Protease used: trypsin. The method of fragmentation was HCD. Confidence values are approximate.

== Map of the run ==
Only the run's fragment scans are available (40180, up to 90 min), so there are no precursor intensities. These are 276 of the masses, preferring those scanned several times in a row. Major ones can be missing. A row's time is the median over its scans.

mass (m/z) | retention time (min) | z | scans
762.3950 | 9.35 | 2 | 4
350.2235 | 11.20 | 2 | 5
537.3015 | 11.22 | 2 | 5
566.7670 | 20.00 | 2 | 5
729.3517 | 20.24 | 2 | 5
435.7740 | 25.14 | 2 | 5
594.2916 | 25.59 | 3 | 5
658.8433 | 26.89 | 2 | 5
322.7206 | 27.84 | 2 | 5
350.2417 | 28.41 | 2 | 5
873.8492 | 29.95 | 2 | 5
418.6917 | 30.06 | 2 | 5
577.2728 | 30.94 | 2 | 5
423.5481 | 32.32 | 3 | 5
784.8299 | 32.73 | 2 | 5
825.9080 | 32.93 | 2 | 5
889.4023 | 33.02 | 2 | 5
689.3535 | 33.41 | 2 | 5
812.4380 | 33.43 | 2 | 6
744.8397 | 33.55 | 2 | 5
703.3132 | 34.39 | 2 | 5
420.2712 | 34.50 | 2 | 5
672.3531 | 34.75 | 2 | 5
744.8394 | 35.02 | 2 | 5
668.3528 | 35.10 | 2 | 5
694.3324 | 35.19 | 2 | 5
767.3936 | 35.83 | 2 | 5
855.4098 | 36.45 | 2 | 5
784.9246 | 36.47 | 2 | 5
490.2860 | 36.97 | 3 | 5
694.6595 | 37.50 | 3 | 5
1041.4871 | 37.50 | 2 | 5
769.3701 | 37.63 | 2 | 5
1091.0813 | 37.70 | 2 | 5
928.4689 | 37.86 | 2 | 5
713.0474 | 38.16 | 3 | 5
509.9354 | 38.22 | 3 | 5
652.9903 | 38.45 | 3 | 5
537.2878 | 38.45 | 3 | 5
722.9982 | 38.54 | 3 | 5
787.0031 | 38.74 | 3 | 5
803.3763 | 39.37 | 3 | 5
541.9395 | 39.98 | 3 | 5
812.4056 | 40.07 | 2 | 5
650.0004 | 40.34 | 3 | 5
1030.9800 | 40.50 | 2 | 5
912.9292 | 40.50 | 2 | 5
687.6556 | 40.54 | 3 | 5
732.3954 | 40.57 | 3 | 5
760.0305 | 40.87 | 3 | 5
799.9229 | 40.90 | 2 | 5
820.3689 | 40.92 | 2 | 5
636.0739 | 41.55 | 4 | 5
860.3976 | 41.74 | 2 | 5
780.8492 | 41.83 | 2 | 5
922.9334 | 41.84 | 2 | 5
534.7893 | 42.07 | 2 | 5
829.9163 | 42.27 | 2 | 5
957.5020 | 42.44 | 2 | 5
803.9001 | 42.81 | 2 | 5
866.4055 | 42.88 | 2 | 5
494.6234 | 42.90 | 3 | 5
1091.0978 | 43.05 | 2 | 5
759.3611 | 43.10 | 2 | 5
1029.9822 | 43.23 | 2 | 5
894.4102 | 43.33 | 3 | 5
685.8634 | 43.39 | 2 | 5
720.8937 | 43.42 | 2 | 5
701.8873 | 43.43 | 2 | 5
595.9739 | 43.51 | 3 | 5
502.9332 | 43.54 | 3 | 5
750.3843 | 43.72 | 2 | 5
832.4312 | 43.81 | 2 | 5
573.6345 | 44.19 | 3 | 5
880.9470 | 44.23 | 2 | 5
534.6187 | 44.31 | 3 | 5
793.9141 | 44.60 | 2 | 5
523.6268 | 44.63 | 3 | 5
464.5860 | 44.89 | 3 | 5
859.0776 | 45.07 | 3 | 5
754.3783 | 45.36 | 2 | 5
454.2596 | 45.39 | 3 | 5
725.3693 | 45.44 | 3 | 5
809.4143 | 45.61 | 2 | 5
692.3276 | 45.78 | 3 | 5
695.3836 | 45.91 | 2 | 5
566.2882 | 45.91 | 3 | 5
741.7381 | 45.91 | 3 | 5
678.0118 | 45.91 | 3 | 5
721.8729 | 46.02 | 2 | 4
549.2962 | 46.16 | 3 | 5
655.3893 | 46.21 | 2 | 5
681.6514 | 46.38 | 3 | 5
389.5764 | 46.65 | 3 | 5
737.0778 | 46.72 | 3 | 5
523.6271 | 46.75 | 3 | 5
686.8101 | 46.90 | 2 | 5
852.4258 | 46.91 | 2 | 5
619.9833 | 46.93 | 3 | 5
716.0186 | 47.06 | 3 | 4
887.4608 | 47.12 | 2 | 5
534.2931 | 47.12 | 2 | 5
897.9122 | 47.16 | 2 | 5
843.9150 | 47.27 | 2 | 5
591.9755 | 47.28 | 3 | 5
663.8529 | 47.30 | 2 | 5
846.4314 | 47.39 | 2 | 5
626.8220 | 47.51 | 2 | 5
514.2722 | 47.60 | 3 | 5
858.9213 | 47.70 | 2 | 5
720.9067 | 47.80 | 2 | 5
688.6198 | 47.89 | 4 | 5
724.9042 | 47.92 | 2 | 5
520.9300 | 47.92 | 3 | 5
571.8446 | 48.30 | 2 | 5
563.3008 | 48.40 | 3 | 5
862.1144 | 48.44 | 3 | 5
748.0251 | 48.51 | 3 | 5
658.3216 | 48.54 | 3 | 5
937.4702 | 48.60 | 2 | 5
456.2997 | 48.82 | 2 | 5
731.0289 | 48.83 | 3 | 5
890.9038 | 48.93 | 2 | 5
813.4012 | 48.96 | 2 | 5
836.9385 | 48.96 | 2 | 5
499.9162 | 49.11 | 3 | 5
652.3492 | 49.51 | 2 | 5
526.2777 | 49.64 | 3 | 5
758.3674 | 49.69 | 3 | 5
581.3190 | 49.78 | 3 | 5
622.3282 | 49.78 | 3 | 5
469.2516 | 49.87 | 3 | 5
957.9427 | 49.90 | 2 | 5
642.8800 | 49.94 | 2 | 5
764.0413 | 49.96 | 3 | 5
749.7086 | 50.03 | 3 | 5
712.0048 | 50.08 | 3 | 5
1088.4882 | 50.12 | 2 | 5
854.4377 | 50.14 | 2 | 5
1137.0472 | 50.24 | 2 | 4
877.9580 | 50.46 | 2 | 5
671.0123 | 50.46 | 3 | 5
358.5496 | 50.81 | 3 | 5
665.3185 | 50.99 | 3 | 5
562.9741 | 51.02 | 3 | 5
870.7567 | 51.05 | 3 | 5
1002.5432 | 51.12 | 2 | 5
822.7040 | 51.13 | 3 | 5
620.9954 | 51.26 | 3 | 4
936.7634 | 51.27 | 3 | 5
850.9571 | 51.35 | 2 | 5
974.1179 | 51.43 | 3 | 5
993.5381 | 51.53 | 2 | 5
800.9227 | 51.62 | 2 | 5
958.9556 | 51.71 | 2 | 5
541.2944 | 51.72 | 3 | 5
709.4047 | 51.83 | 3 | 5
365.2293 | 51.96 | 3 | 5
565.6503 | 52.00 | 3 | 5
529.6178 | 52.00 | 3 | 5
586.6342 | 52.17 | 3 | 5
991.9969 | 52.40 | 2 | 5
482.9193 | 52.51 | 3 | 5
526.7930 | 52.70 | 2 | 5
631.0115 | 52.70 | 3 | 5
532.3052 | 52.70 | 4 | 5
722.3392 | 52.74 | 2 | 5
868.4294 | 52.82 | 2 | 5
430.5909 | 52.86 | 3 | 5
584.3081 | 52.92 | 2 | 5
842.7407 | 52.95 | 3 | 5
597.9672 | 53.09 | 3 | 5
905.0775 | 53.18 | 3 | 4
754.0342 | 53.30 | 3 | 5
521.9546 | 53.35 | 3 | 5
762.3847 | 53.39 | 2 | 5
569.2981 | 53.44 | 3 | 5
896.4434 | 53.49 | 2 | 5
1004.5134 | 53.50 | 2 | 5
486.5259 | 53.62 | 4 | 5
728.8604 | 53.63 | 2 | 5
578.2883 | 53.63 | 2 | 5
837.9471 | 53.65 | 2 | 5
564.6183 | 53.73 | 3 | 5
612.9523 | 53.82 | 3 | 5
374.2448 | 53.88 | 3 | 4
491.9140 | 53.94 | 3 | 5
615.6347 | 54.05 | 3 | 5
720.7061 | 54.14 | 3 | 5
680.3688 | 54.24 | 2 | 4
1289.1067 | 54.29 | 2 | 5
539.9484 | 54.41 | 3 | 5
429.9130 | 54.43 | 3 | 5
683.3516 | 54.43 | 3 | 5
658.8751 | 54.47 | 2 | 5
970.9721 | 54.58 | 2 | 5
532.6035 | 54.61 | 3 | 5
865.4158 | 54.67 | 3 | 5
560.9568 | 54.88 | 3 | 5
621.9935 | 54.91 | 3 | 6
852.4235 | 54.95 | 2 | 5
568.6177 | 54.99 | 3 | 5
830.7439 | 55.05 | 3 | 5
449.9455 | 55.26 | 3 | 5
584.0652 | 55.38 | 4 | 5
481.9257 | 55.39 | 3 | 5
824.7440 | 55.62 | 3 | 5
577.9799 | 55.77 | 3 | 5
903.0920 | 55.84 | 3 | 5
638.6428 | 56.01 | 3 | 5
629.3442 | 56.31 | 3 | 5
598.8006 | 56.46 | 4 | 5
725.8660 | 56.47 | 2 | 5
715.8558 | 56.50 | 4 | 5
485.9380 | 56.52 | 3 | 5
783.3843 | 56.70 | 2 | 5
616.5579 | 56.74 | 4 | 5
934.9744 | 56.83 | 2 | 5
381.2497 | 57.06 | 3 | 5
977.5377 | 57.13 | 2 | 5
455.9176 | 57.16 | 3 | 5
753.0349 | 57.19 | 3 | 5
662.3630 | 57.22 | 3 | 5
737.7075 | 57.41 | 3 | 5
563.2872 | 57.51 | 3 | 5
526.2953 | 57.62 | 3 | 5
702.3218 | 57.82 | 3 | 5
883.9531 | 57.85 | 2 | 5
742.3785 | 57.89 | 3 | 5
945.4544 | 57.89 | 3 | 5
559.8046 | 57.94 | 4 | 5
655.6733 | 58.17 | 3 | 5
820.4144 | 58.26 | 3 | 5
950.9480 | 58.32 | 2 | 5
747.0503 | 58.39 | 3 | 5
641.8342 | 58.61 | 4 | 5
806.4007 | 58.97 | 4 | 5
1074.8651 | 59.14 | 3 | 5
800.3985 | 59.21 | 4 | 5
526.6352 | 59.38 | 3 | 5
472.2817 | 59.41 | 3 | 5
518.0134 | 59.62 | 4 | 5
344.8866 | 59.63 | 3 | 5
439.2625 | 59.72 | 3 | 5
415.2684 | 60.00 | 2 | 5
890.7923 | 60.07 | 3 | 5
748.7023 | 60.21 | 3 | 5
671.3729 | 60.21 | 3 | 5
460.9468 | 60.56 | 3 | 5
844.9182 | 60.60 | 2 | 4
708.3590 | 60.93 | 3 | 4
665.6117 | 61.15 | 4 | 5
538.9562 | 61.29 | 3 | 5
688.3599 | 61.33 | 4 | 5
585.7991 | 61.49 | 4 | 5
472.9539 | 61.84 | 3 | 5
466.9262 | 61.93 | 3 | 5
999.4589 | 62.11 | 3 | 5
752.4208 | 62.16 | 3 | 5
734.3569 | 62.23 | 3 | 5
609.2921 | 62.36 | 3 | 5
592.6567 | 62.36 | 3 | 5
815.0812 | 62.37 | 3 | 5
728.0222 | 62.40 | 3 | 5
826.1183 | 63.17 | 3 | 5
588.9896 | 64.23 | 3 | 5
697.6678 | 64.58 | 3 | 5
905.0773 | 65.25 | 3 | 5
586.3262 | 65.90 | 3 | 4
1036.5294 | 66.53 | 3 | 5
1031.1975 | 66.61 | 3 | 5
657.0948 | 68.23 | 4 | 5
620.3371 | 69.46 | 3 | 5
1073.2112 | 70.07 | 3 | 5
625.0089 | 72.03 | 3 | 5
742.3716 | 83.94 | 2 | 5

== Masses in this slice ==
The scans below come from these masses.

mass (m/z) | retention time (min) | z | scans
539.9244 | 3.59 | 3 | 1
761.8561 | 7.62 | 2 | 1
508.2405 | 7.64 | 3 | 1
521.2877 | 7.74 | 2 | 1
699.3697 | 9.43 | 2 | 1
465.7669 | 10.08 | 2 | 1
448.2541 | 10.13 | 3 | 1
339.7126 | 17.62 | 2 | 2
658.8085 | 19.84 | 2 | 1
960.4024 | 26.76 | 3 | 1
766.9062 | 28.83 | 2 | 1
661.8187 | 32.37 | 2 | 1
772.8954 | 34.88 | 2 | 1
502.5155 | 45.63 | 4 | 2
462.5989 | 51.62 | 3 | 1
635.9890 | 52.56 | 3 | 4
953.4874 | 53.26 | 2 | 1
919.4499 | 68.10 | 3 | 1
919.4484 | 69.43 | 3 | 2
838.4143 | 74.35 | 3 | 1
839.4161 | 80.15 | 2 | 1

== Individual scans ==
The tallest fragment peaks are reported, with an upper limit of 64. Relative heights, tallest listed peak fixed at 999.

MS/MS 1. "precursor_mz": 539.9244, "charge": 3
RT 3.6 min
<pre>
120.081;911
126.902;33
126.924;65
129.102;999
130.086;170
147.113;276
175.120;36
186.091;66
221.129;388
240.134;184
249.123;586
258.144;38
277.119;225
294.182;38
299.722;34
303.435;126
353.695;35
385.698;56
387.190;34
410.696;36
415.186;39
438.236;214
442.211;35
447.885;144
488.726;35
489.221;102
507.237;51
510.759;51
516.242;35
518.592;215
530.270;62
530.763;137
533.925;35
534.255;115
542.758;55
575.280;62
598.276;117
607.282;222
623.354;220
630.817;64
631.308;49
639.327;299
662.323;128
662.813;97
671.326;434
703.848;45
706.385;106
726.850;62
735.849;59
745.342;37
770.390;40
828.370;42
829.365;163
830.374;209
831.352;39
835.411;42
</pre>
Best match: FEKEANEM[Oxidation]GKGSFK [99%]
Peak annotations: 129.102 = y1-18, 120.081 = immonium F, 249.123 = a2, 671.326 = y12^2, 639.327 = y12-64^2, 147.113 = y1, 277.119 = b2, 607.282 = y11^2, 623.354 = y6, 518.592 = parent-64^3, 438.236 = y4, 830.374 = b7-18, 240.134 = internal-EK-18, 130.086 = y1-17, 447.885 = y12^3, 662.323 = y12-18^2, 598.276 = y11-18^2, 534.255 = b4, 706.385 = y7-64, 662.813 = y12-17^2, 726.850 = y13-18^2, 575.280 = y11-64^2, 735.849 = y13^2, 385.698 = y7^2, 542.758 = y10^2, 507.237 = y9^2, 510.759 = y10-64^2, 703.848 = y13-64^2, 770.390 = y7, 831.352 = b7-17, 294.182 = y2, 258.144 = internal-EK, 533.925 = parent-18^3, 516.242 = b4-18, 387.190 = internal-EKE

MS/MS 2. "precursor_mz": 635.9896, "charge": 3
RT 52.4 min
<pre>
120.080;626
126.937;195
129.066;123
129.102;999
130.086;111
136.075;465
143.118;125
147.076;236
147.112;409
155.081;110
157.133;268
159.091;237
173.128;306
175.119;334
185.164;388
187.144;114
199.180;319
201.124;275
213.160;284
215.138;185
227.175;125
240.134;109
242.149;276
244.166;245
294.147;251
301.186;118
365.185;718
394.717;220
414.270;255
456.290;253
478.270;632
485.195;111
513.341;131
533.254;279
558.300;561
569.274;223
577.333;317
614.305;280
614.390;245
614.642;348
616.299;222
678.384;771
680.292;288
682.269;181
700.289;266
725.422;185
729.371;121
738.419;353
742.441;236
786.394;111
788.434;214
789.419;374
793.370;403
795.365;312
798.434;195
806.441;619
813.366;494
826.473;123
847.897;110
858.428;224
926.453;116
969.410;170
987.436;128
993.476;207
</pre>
Best match: SSPGSQN[Deamidated]GTGLLQTVIAM[Oxidation]K [85%]
Peak annotations: 129.102 = y1-18, 678.384 = y6, 365.185 = y3, 478.270 = y4, 806.441 = y7, 147.112 = y1, 789.419 = y15^2, 577.333 = y5, 414.270 = y4-64, 294.147 = y2, 614.390 = y6-64, 147.076 = a2, 742.441 = y7-64, 394.717 = y7-18^2, 788.434 = y7-18, 969.410 = b11-18, 513.341 = y5-64, 987.436 = b11, 301.186 = y3-64, 485.195 = internal-PGSQN[Deamidated], 130.086 = y1-17

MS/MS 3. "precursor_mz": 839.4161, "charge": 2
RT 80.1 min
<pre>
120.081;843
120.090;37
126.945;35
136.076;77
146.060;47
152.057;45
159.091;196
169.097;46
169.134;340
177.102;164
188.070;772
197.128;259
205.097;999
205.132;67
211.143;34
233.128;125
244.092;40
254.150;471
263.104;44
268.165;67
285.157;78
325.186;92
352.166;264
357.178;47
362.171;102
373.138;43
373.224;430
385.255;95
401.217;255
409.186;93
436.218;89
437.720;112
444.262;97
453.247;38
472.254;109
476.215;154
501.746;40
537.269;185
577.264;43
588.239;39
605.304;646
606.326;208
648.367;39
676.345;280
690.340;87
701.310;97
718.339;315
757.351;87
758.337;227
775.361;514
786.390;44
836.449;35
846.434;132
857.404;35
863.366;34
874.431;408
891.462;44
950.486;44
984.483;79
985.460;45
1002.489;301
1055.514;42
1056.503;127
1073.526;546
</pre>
Best match: AFEQELGVQAPVGFW [99%]
Peak annotations: 205.097 = y1, 120.081 = immonium F, 605.304 = y5, 1073.526 = b10, 775.361 = b7, 254.150 = internal-PVG, 874.431 = b8, 169.134 = internal-PV-28, 718.339 = b6, 1002.489 = b9, 676.345 = y6, 352.166 = y2, 197.128 = internal-PV, 401.217 = internal-PVGF, 758.337 = b7-17, 159.091 = immonium W, 476.215 = b4, 846.434 = a8, 1056.503 = b10-17, 701.310 = b6-17, 409.186 = y3, 325.186 = internal-APVG, 690.340 = a6, 757.351 = b7-18, 984.483 = b9-18, 285.157 = internal-GVQ, 268.165 = internal-APV, 169.097 = internal-AP, 985.460 = b9-17, 1055.514 = b10-18, 857.404 = b8-17

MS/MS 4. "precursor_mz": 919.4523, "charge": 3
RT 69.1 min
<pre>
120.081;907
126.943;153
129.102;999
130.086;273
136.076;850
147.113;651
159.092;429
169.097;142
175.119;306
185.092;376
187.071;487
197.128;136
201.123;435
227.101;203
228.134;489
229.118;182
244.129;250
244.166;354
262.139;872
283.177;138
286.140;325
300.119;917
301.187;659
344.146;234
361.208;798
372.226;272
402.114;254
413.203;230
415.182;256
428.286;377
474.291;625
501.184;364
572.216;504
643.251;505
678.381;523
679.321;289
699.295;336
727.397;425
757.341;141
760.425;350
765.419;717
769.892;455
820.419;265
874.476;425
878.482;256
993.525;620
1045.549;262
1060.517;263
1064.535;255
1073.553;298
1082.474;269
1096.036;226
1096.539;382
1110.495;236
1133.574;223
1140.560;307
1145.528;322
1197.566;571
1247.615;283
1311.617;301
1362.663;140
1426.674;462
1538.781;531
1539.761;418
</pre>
Best match: ISM[Oxidation]FAAM[Oxidation]GYITPEYFKFPGELSPK [90%]
Peak annotations: 129.102 = y1-18, 120.081 = immonium F, 136.076 = immonium Y, 147.113 = y1, 1538.781 = y13, 769.892 = y13^2, 201.123 = b2, 727.397 = y7, 874.476 = y8, 1096.539 = y19^2+i, 244.166 = y2, 130.086 = y1-17, 820.419 = y14^2, 1060.517 = y18^2, 1096.036 = y19^2

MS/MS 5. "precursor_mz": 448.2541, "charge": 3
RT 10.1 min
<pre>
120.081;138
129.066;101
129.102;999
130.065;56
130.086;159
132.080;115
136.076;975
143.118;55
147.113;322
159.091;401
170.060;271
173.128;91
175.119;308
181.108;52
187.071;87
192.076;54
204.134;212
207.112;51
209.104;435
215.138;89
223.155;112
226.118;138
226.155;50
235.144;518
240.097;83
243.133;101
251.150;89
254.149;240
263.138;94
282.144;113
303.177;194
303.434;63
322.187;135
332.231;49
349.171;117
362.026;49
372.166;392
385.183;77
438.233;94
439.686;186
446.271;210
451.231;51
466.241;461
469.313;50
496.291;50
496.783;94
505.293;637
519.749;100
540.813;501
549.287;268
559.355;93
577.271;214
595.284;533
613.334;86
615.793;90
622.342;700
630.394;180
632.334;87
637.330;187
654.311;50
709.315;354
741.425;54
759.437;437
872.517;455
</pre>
Best match: VYAHIEAINKGK [99%]
Peak annotations: 129.102 = y1-18, 136.076 = immonium Y, 622.342 = y11^2, 505.293 = y9^2, 235.144 = a2, 540.813 = y10^2, 872.517 = y8, 759.437 = y7, 209.104 = internal-AH, 372.166 = internal-YAH, 147.113 = y1, 204.134 = y2, 446.271 = y4, 630.394 = y6, 130.086 = y1-17, 322.187 = internal-AHI, 223.155 = internal-HI-28, 243.133 = internal-IE, 496.783 = y9-17^2, 263.138 = b2, 559.355 = y5, 251.150 = internal-HI, 215.138 = internal-IE-28, 613.334 = y11-18^2, 741.425 = y7-18, 181.108 = internal-AH-28, 451.231 = internal-AHIE, 496.291 = y9-18^2, 332.231 = y3

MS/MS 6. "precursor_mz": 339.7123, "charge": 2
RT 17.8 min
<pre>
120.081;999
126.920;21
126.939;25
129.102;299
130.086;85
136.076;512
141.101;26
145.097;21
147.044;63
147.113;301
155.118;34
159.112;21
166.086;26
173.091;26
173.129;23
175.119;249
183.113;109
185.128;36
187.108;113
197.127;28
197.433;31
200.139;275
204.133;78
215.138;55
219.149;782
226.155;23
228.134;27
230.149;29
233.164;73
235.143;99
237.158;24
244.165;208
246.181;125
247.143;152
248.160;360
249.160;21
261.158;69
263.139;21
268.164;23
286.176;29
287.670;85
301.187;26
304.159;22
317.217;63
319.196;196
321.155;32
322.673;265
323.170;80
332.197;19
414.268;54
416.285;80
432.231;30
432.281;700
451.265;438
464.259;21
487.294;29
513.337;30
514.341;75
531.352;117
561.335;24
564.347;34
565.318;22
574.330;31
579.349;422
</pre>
Best match: no reliable match

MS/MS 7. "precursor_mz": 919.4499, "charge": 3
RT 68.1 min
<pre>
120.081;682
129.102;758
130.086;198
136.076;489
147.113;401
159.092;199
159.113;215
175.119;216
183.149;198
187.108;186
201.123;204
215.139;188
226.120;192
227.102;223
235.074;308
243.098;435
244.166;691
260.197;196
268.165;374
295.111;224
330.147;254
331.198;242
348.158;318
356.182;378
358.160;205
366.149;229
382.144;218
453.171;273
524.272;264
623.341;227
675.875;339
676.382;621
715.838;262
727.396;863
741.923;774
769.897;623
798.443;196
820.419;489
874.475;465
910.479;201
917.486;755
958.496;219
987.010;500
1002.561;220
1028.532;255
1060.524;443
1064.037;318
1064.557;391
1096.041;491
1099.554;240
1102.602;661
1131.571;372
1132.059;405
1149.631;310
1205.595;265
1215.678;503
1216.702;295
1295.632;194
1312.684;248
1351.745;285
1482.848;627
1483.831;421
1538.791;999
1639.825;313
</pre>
Same precursor as scan 4. The peaks in common include scan 4's y2, y7, y8, y13, y13^2, y14^2, y18^2 and y19^2.
Best match: ISM[Oxidation]FAAM[Oxidation]GYITPEYFKFPGELSPK [99%]
Peak annotations: 1538.791 = y13, 727.396 = y7, 129.102 = y1-18, 244.166 = y2, 120.081 = immonium F, 769.897 = y13^2, 987.010 = y17^2, 1096.041 = y19^2, 136.076 = immonium Y, 820.419 = y14^2, 874.475 = y8, 1060.524 = y18^2, 147.113 = y1, 1131.571 = y20^2, 1064.037 = y19-64^2, 348.158 = b3, 1639.825 = y14, 1149.631 = y10, 235.074 = internal-SM[Oxidation], 330.147 = b3-18, 1312.684 = y11, 331.198 = y3, 1099.554 = y20-64^2, 366.149 = internal-M[Oxidation]FA, 295.111 = internal-M[Oxidation]F, 227.102 = internal-PE, 1002.561 = y9, 958.496 = y16^2, 382.144 = internal-SM[Oxidation]F, 201.123 = b2, 130.086 = y1-17, 215.139 = internal-IT

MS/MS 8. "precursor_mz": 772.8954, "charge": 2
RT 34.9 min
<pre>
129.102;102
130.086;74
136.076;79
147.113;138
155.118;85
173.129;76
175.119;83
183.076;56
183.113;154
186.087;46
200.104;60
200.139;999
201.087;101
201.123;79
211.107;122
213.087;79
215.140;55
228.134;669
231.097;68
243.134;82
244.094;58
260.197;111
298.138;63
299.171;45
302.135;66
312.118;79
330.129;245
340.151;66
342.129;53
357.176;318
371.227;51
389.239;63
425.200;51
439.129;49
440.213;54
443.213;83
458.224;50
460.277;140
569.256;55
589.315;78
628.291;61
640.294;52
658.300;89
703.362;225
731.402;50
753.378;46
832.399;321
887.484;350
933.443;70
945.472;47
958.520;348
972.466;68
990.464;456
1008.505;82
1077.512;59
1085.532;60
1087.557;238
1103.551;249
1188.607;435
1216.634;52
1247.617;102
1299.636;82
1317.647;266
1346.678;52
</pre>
Best match: NLETEAIANEAEIK [99%]
Peak annotations: 200.139 = a2, 228.134 = b2, 1188.607 = y11, 887.484 = y8, 958.520 = y9, 357.176 = b3, 1317.647 = y12, 330.129 = internal-EAE, 1087.557 = y10, 703.362 = y6, 460.277 = y4, 147.113 = y1, 211.107 = b2-17, 260.197 = y2, 129.102 = y1-18, 201.087 = internal-EA, 658.300 = b6, 443.213 = internal-EAEI, 1299.636 = y12-18, 243.134 = internal-LE, 213.087 = internal-ET-18, 312.118 = internal-EAE-18, 589.315 = y5, 130.086 = y1-17, 231.097 = internal-ET, 302.135 = internal-TEA, 340.151 = b3-17, 389.239 = y3, 244.094 = internal-NE, 183.076 = internal-EA-18, 215.140 = internal-LE-28, 569.256 = b5-18, 440.213 = b4-18, 640.294 = b6-18, 371.227 = y3-18, 458.224 = b4, 186.087 = internal-AN, 753.378 = b7-18, 299.171 = internal-IAN

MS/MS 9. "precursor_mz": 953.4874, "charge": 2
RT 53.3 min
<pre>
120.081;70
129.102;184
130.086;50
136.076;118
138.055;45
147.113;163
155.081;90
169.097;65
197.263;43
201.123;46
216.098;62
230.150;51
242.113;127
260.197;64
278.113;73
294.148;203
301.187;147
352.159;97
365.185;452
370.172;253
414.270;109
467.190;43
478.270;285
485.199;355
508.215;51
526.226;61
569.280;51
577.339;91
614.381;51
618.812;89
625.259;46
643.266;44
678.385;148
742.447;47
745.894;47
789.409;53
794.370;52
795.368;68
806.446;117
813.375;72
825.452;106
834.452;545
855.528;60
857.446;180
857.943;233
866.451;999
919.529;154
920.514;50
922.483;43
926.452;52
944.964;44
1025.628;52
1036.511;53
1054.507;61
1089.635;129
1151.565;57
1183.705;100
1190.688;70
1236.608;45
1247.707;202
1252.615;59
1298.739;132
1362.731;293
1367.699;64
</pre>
Same neutral mass as scan 2, at another charge. The peaks in common include scan 2's y1, y2, y3, y4, y5, y6, y7 and y15^2.
Best match: SSPGSQN[Deamidated]GTGLLQTVIAM[Oxidation]K [99%]
Peak annotations: 866.451 = y17^2, 834.452 = y17-64^2, 365.185 = y3, 485.199 = internal-PGSQN[Deamidated], 1362.731 = y13, 478.270 = y4, 370.172 = internal-PGSQ, 857.943 = y17-17^2, 294.148 = y2, 1247.707 = y12, 129.102 = y1-18, 857.446 = y17-18^2, 147.113 = y1, 919.529 = y8, 678.385 = y6, 301.187 = y3-64, 1298.739 = y13-64, 1089.635 = y10, 242.113 = internal-SPG, 806.446 = y7, 414.270 = y4-64, 1183.705 = y12-64, 577.339 = y5, 155.081 = internal-PG, 1190.688 = y11, 216.098 = internal-SQ, 526.226 = b6-18, 855.528 = y8-64, 789.409 = y15^2, 230.150 = y2-64, 130.086 = y1-17, 745.894 = y14^2, 742.447 = y7-64, 201.123 = internal-TV, 944.964 = parent-17^2

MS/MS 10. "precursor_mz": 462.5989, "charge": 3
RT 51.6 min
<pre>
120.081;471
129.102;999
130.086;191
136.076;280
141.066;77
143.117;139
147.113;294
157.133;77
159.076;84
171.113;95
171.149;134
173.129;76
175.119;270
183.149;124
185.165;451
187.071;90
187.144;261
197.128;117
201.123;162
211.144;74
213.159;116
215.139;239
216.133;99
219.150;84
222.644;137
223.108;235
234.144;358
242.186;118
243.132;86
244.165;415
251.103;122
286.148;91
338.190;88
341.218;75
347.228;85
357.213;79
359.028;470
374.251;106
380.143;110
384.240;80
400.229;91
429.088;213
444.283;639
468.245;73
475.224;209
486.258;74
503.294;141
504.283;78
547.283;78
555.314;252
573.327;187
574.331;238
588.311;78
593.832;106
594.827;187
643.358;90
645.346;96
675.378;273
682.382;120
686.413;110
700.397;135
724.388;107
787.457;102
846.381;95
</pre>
Best match: IKDLETLEPLSK [90%]
Peak annotations: 129.102 = y1-18, 444.283 = y4, 234.144 = y2, 147.113 = y1, 555.314 = y5-18, 130.086 = y1-17, 573.327 = y5, 222.644 = y4^2, 682.382 = b6-18, 242.186 = b2, 686.413 = y6, 787.457 = y7, 216.133 = y2-18, 347.228 = y3, 357.213 = b3, 486.258 = internal-KDLE

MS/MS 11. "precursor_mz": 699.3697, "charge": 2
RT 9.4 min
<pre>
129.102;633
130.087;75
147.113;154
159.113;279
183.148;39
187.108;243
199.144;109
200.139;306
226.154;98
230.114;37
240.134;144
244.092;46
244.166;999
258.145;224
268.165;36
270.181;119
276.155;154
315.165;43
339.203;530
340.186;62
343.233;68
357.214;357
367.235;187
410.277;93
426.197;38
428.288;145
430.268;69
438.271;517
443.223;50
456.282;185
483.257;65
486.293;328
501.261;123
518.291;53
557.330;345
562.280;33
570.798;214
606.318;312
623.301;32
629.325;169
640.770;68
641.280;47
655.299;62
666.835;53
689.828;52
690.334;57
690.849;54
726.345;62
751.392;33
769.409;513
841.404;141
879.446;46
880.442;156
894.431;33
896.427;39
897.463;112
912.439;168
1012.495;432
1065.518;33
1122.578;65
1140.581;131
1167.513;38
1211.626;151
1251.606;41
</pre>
Best match: SVAKDQPDAPIEK [99%]
Peak annotations: 129.102 = y1-18, 769.409 = y7, 1012.495 = y9, 557.330 = y5, 486.293 = y4, 606.318 = y11^2, 200.139 = internal-AK, 159.113 = a2, 187.108 = b2, 258.145 = b3, 570.798 = y10^2, 629.325 = b6, 912.439 = b9, 880.442 = y8-17, 147.113 = y1, 276.155 = y2, 1211.626 = y11, 240.134 = b3-18, 841.404 = b8, 1140.581 = y10, 501.261 = b5, 897.463 = y8, 130.087 = y1-17, 483.257 = b5-18, 1122.578 = b11, 340.186 = internal-PIE, 690.849 = parent-17^2, 443.223 = internal-AKDQ, 244.092 = internal-DQ, 315.165 = b6^2, 894.431 = b9-18, 751.392 = y7-18, 562.280 = y10-17^2, 623.301 = internal-PDAPIE

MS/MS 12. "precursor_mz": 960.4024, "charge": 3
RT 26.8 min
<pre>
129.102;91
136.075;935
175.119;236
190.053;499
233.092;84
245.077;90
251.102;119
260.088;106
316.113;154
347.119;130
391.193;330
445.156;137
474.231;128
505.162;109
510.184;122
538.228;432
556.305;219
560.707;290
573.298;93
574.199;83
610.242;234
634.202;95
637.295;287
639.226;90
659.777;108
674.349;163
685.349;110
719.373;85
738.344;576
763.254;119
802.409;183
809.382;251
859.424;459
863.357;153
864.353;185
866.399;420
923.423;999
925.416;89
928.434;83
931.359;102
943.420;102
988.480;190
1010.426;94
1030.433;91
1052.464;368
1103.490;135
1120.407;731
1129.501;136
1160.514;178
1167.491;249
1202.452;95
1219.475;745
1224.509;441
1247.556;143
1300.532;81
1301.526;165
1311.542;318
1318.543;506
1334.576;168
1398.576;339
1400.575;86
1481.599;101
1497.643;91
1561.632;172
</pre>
Best match: [Acetyl]-M[Oxidation]EGEEEKNDVVYSSGDEGGATVM[Oxidation]SER [99%]
Peak annotations: 923.423 = y9, 136.075 = immonium Y, 1219.475 = b10, 1120.407 = b9, 738.344 = y6, 1318.543 = b11, 190.053 = b1, 859.424 = y9-64, 1224.509 = y12, 538.228 = y4, 866.399 = y8, 1052.464 = y10, 1398.576 = y14, 391.193 = y3, 1311.542 = y13, 560.707 = b9^2, 637.295 = y5, 809.382 = y7, 1167.491 = y11, 175.119 = y1, 610.242 = b10^2, 802.409 = y8-64, 1160.514 = y12-64, 1561.632 = y15, 1334.576 = y14-64, 1301.526 = b11-17, 674.349 = y6-64, 316.113 = internal-EGE, 445.156 = internal-EGEE, 1103.490 = y11-64, 347.119 = internal-SSGD, 474.231 = y4-64, 251.102 = internal-YS, 505.162 = b4, 659.777 = b11^2, 260.088 = internal-SGD, 1481.599 = b12, 634.202 = b5, 1202.452 = b10-17, 573.298 = y5-64, 1497.643 = y15-64, 245.077 = internal-DE, 233.092 = internal-YS-18, 1300.532 = b11-18

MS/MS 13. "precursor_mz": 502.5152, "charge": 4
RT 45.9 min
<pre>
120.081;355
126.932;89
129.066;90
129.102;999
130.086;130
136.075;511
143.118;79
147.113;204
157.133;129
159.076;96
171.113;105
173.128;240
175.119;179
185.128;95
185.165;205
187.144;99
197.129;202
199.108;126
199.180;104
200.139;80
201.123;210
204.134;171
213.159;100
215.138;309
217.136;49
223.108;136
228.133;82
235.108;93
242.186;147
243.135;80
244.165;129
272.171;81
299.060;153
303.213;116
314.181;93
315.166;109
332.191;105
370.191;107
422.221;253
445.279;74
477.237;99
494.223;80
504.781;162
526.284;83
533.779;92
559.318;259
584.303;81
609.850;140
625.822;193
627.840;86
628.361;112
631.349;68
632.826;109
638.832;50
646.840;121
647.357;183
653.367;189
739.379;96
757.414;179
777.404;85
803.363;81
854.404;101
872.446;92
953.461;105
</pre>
Best match: LKIASDESYKDPTNLQGK [99%]
Peak annotations: 129.102 = y1-18, 136.075 = immonium Y, 559.318 = y5, 147.113 = y1, 625.822 = b11^2, 757.414 = b7, 204.134 = y2, 242.186 = b2, 130.086 = y1-17, 628.361 = b6, 315.166 = y3-17, 332.191 = y3, 314.181 = y3-18, 872.446 = y8, 494.223 = internal-SYKD, 445.279 = y4

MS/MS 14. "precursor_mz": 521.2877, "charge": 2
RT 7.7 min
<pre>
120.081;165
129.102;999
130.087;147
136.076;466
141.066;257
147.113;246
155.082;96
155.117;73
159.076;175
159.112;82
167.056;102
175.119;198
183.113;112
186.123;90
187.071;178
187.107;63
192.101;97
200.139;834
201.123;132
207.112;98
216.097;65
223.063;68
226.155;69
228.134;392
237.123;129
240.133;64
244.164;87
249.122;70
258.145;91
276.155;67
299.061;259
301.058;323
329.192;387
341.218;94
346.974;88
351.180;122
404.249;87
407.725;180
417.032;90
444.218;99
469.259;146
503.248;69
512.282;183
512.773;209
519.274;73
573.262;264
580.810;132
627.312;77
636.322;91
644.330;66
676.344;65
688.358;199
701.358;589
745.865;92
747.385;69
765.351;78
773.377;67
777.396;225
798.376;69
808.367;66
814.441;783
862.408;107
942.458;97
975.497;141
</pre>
Best match: NIIKEDGPR [99%]
Peak annotations: 200.139 = a2, 814.441 = y7, 701.358 = y6, 228.134 = b2, 329.192 = y3, 573.262 = y5, 512.773 = parent-17^2, 175.119 = y1, 512.282 = parent-18^2, 407.725 = y7^2, 351.180 = y6^2, 444.218 = y4, 341.218 = b3, 226.155 = b4-18^2

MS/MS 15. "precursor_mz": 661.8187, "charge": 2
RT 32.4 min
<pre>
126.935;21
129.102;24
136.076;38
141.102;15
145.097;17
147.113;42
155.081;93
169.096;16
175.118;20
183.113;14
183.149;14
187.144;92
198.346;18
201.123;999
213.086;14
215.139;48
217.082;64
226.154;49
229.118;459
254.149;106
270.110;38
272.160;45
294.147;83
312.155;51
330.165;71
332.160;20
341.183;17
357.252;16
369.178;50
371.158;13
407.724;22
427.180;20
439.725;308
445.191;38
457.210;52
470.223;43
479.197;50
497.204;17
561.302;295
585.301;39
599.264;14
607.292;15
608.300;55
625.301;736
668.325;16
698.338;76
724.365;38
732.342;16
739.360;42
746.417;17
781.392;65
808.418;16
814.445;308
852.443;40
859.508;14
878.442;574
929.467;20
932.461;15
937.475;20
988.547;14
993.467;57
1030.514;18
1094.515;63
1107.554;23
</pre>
Best match: DITDPGVPAYM[Oxidation]K [99%]
Peak annotations: 201.123 = a2, 625.301 = y5, 878.442 = y8, 229.118 = b2, 439.725 = y8^2, 814.445 = y8-64, 561.302 = y5-64, 254.149 = internal-PGV, 155.081 = internal-PG, 187.144 = internal-IT-28, 294.147 = y2, 698.338 = b7, 330.165 = b3, 781.392 = y7, 217.082 = internal-TD, 1094.515 = y10, 993.467 = y9, 457.210 = y3, 312.155 = b3-18, 369.178 = internal-DPGV, 479.197 = internal-PAYM[Oxidation], 215.139 = internal-IT, 147.113 = y1, 585.301 = internal-PGVPAY, 270.110 = internal-DPG, 724.365 = y6, 136.076 = immonium Y, 445.191 = b4, 129.102 = y1-18, 407.724 = y8-64^2, 332.160 = internal-PAY, 427.180 = b4-18, 929.467 = y9-64, 1030.514 = y10-64, 169.096 = internal-PA, 141.102 = internal-PA-28, 213.086 = internal-DP, 599.264 = b6

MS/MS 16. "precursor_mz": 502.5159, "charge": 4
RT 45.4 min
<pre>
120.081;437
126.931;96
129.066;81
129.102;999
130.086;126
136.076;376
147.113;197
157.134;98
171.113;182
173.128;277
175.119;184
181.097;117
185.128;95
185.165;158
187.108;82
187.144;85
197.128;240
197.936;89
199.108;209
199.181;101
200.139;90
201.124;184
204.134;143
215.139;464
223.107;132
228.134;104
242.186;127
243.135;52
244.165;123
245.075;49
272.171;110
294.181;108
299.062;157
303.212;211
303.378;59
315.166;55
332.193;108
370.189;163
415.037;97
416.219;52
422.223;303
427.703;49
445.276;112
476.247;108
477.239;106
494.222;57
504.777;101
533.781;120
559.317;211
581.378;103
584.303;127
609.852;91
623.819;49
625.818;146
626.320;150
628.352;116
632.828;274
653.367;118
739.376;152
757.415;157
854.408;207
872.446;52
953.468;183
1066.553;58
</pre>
The same precursor as scan 13 and at about the same time. Shared peaks include that scan's b7, b11^2, y1, y2, y3, y4, y5 and y8.
Best match: LKIASDESYKDPTNLQGK [99%]
Peak annotations: 129.102 = y1-18, 136.076 = immonium Y, 559.317 = y5, 147.113 = y1, 757.415 = b7, 626.320 = b11^2+i, 625.818 = b11^2, 204.134 = y2, 242.186 = b2, 130.086 = y1-17, 445.276 = y4, 332.193 = y3, 187.108 = y2-17, 315.166 = y3-17, 872.446 = y8

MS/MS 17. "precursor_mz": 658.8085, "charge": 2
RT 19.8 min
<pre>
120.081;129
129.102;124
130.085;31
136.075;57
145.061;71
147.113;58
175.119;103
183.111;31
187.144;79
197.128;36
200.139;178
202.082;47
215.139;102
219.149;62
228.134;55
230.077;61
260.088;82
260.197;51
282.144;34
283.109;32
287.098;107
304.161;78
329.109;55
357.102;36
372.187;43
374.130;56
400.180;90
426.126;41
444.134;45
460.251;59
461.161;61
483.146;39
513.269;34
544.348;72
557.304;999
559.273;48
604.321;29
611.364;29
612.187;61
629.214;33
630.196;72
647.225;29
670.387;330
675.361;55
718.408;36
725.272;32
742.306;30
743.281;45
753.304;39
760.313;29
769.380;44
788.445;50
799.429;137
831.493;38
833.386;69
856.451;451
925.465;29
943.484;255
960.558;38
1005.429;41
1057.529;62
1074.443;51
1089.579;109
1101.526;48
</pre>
Best match: SGDNSGELPGVER [99%]
Peak annotations: 557.304 = y5, 856.451 = y8, 670.387 = y6, 943.484 = y9, 799.429 = y7, 287.098 = internal-GDN, 175.119 = y1, 260.088 = b3, 304.161 = y2, 630.196 = b7-17, 145.061 = b2, 1057.529 = y10, 230.077 = internal-DN, 461.161 = b5, 460.251 = y4, 374.130 = b4, 202.082 = internal-NS, 743.281 = b8-17, 444.134 = b5-17, 357.102 = b4-17, 629.214 = b7-18, 742.306 = b8-18, 647.225 = b7, 925.465 = y9-18, 760.313 = b8

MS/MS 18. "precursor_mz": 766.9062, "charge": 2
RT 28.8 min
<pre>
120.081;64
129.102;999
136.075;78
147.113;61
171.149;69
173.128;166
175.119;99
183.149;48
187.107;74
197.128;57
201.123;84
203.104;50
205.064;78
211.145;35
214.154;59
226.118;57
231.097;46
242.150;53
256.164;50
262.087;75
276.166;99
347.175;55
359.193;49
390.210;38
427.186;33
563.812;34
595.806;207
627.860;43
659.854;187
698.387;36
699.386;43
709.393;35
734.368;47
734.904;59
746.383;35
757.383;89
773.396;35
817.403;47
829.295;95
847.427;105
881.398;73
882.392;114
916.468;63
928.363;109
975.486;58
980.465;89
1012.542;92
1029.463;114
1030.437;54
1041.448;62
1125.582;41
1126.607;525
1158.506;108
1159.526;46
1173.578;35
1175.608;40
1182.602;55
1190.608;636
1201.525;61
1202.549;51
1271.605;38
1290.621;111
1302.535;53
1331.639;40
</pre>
Best match: DVKPIVM[Oxidation]EVTETR [90%]
Peak annotations: 1190.608 = y10, 1126.607 = y10-64, 595.806 = y10^2, 659.854 = y11^2, 276.166 = y2, 175.119 = y1, 980.465 = y8, 187.107 = a2, 881.398 = y7, 916.468 = y8-64, 734.904 = parent-64^2, 817.403 = y7-64, 734.368 = y6, 1173.578 = y10-17, 709.393 = y12^2

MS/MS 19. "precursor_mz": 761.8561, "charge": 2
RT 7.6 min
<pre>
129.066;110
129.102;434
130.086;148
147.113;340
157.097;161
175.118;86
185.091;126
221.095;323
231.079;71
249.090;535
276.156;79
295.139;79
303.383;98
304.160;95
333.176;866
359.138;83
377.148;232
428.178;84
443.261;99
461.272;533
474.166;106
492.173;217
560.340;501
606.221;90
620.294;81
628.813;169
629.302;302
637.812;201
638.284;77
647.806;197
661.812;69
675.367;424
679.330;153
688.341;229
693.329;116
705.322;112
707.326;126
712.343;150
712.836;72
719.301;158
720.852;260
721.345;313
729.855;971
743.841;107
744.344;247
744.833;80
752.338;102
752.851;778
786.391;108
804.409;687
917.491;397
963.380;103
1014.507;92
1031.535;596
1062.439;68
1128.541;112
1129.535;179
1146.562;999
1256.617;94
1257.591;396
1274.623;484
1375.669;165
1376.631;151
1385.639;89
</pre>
Best match: M[Oxidation]TQDNLEDVKGEK [99%]
Peak annotations: 1146.562 = y10, 729.855 = parent-64^2, 333.176 = y3, 752.851 = parent-18^2, 804.409 = y7, 1031.535 = y9, 249.090 = b2, 461.272 = y4, 560.340 = y5, 1274.623 = y11, 129.102 = y1-18, 675.367 = y6, 917.491 = y8, 1257.591 = y11-17, 147.113 = y1, 221.095 = a2, 629.302 = y11-17^2, 377.148 = b3, 688.341 = y12^2, 492.173 = b4, 637.812 = y11^2, 1129.535 = y10-17, 628.813 = y11-18^2, 1375.669 = y12, 719.301 = b6, 679.330 = y12-18^2, 130.086 = y1-17, 185.091 = b2-64, 786.391 = y7-18, 474.166 = b4-18, 963.380 = b8, 443.261 = y4-18, 1256.617 = y11-18, 1014.507 = y9-17, 606.221 = b5, 428.178 = b4-64, 359.138 = b3-18, 276.156 = y2, 231.079 = b2-18, 1062.439 = b9

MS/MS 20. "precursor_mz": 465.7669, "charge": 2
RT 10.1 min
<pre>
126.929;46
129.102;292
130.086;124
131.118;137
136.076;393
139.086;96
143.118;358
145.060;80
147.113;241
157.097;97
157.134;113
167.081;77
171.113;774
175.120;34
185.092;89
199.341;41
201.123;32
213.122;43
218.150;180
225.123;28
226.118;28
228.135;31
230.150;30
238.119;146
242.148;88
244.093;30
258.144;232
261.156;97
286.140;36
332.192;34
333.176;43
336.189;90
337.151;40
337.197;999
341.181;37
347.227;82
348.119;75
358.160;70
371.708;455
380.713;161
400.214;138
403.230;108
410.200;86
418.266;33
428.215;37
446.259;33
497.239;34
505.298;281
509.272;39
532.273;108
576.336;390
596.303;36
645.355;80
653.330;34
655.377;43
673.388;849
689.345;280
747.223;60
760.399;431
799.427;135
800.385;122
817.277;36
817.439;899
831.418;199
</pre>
Best match: IGSPASATVK [99%]
Peak annotations: 337.197 = y7^2, 817.439 = y9, 673.388 = y7, 171.113 = b2, 371.708 = y8-18^2, 576.336 = y6, 143.118 = a2, 129.102 = y1-18, 505.298 = y5, 147.113 = y1, 258.144 = b3, 380.713 = y8^2, 400.214 = y9-18^2, 799.427 = y9-18, 130.086 = y1-17, 157.097 = internal-SP-28, 185.092 = internal-SP, 347.227 = y3, 145.060 = internal-GS, 167.081 = internal-SP-18, 655.377 = y7-18, 428.215 = internal-PASAT, 418.266 = y4, 201.123 = internal-TV, 230.150 = a3

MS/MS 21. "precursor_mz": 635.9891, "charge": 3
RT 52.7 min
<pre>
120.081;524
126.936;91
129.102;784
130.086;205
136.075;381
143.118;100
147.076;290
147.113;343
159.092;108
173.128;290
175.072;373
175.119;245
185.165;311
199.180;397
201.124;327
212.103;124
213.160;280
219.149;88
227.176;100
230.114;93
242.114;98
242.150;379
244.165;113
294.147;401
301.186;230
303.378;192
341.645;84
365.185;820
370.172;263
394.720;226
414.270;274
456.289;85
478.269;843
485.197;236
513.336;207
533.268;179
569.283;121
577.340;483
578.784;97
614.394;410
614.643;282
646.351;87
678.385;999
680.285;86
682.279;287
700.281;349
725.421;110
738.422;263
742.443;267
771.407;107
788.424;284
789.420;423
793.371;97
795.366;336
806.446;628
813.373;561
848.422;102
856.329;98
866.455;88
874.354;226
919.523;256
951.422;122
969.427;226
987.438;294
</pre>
The same precursor as scan 2 and at about the same time. Shared peaks include scan 2's y1, y2, y3, y4, y5, y6, y7 and y15^2.
Best match: SSPGSQN[Deamidated]GTGLLQTVIAM[Oxidation]K [90%]
Peak annotations: 678.385 = y6, 478.269 = y4, 365.185 = y3, 129.102 = y1-18, 806.446 = y7, 577.340 = y5, 789.420 = y15^2, 294.147 = y2, 199.180 = internal-LL-28, 242.150 = internal-LQ, 175.072 = b2, 147.113 = y1, 201.124 = internal-TV, 185.165 = internal-VI-28, 987.438 = b11, 147.076 = a2, 173.128 = internal-TV-28, 788.424 = y7-18, 213.160 = internal-VI, 414.270 = y4-64, 742.443 = y7-64, 370.172 = internal-PGSQ, 919.523 = y8, 485.197 = internal-PGSQN[Deamidated], 301.186 = y3-64, 394.720 = y7-18^2, 874.354 = b10, 969.427 = b11-18, 513.336 = y5-64, 130.086 = y1-17, 212.103 = internal-QT-18, 227.176 = internal-LL, 242.114 = internal-SPG, 230.114 = internal-QT, 866.455 = y17^2

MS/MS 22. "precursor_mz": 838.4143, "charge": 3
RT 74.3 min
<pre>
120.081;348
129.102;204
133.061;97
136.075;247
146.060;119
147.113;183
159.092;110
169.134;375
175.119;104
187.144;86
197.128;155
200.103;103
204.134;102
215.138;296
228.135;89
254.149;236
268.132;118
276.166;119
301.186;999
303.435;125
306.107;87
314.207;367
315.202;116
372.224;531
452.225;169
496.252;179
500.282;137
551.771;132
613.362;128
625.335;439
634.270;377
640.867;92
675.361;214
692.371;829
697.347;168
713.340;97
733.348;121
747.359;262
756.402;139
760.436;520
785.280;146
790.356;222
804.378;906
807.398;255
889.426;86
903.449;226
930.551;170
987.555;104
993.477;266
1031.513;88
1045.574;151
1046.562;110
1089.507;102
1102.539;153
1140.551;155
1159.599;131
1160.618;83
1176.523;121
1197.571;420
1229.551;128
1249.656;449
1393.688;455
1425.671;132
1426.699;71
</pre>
Best match: no confident match

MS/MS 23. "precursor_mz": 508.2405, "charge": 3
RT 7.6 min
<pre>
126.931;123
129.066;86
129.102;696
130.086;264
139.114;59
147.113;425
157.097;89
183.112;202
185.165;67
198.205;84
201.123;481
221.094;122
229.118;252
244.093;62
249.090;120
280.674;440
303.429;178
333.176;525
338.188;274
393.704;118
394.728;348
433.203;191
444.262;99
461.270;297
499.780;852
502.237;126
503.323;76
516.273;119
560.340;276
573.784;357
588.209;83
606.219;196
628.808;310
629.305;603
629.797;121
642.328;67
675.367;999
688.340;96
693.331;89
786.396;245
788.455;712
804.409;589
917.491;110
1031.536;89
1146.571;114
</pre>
Same neutral mass as scan 19, at another charge and at about the same time. Shared peaks include that scan's y4, y5, y6, y7, y8, y9, y10 and y12^2.
Best match: M[Oxidation]TQDNLEDVKGEK [99%]
Peak annotations: 675.367 = y6, 129.102 = y1-18, 629.305 = y11-17^2, 804.409 = y7, 333.176 = y3, 280.674 = y5^2, 147.113 = y1, 573.784 = y10^2, 628.808 = y11-18^2, 461.270 = y4, 560.340 = y5, 338.188 = y6^2, 130.086 = y1-17, 786.396 = y7-18, 606.219 = b5, 502.237 = parent-18^3, 221.094 = a2, 249.090 = b2, 516.273 = y9^2, 393.704 = y7-18^2, 1146.571 = y10, 917.491 = y8, 688.340 = y12^2, 1031.536 = y9, 588.209 = b5-18, 244.093 = internal-QD

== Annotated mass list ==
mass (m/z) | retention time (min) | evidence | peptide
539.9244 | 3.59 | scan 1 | FEKEANEM[Oxidation]GKGSFK
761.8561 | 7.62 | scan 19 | M[Oxidation]TQDNLEDVKGEK
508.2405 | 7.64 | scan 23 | M[Oxidation]TQDNLEDVKGEK
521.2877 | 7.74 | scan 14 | NIIKEDGPR
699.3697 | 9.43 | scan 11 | SVAKDQPDAPIEK
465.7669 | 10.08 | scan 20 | IGSPASATVK
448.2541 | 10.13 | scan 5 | VYAHIEAINKGK
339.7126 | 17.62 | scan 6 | unassigned
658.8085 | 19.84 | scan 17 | SGDNSGELPGVER
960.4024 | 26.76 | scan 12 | [Acetyl]-M[Oxidation]EGEEEKNDVVYSSGDEGGATVM[Oxidation]SER
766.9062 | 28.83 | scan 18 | DVKPIVM[Oxidation]EVTETR
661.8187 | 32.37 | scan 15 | DITDPGVPAYM[Oxidation]K
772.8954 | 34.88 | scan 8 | NLETEAIANEAEIK
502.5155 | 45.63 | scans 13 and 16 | LKIASDESYKDPTNLQGK
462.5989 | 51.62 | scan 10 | IKDLETLEPLSK
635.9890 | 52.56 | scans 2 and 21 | SSPGSQN[Deamidated]GTGLLQTVIAM[Oxidation]K
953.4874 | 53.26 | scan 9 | SSPGSQN[Deamidated]GTGLLQTVIAM[Oxidation]K
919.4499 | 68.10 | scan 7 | ISM[Oxidation]FAAM[Oxidation]GYITPEYFKFPGELSPK
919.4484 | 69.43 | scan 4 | ISM[Oxidation]FAAM[Oxidation]GYITPEYFKFPGELSPK
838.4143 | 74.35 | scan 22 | unassigned
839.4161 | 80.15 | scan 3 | AFEQELGVQAPVGFW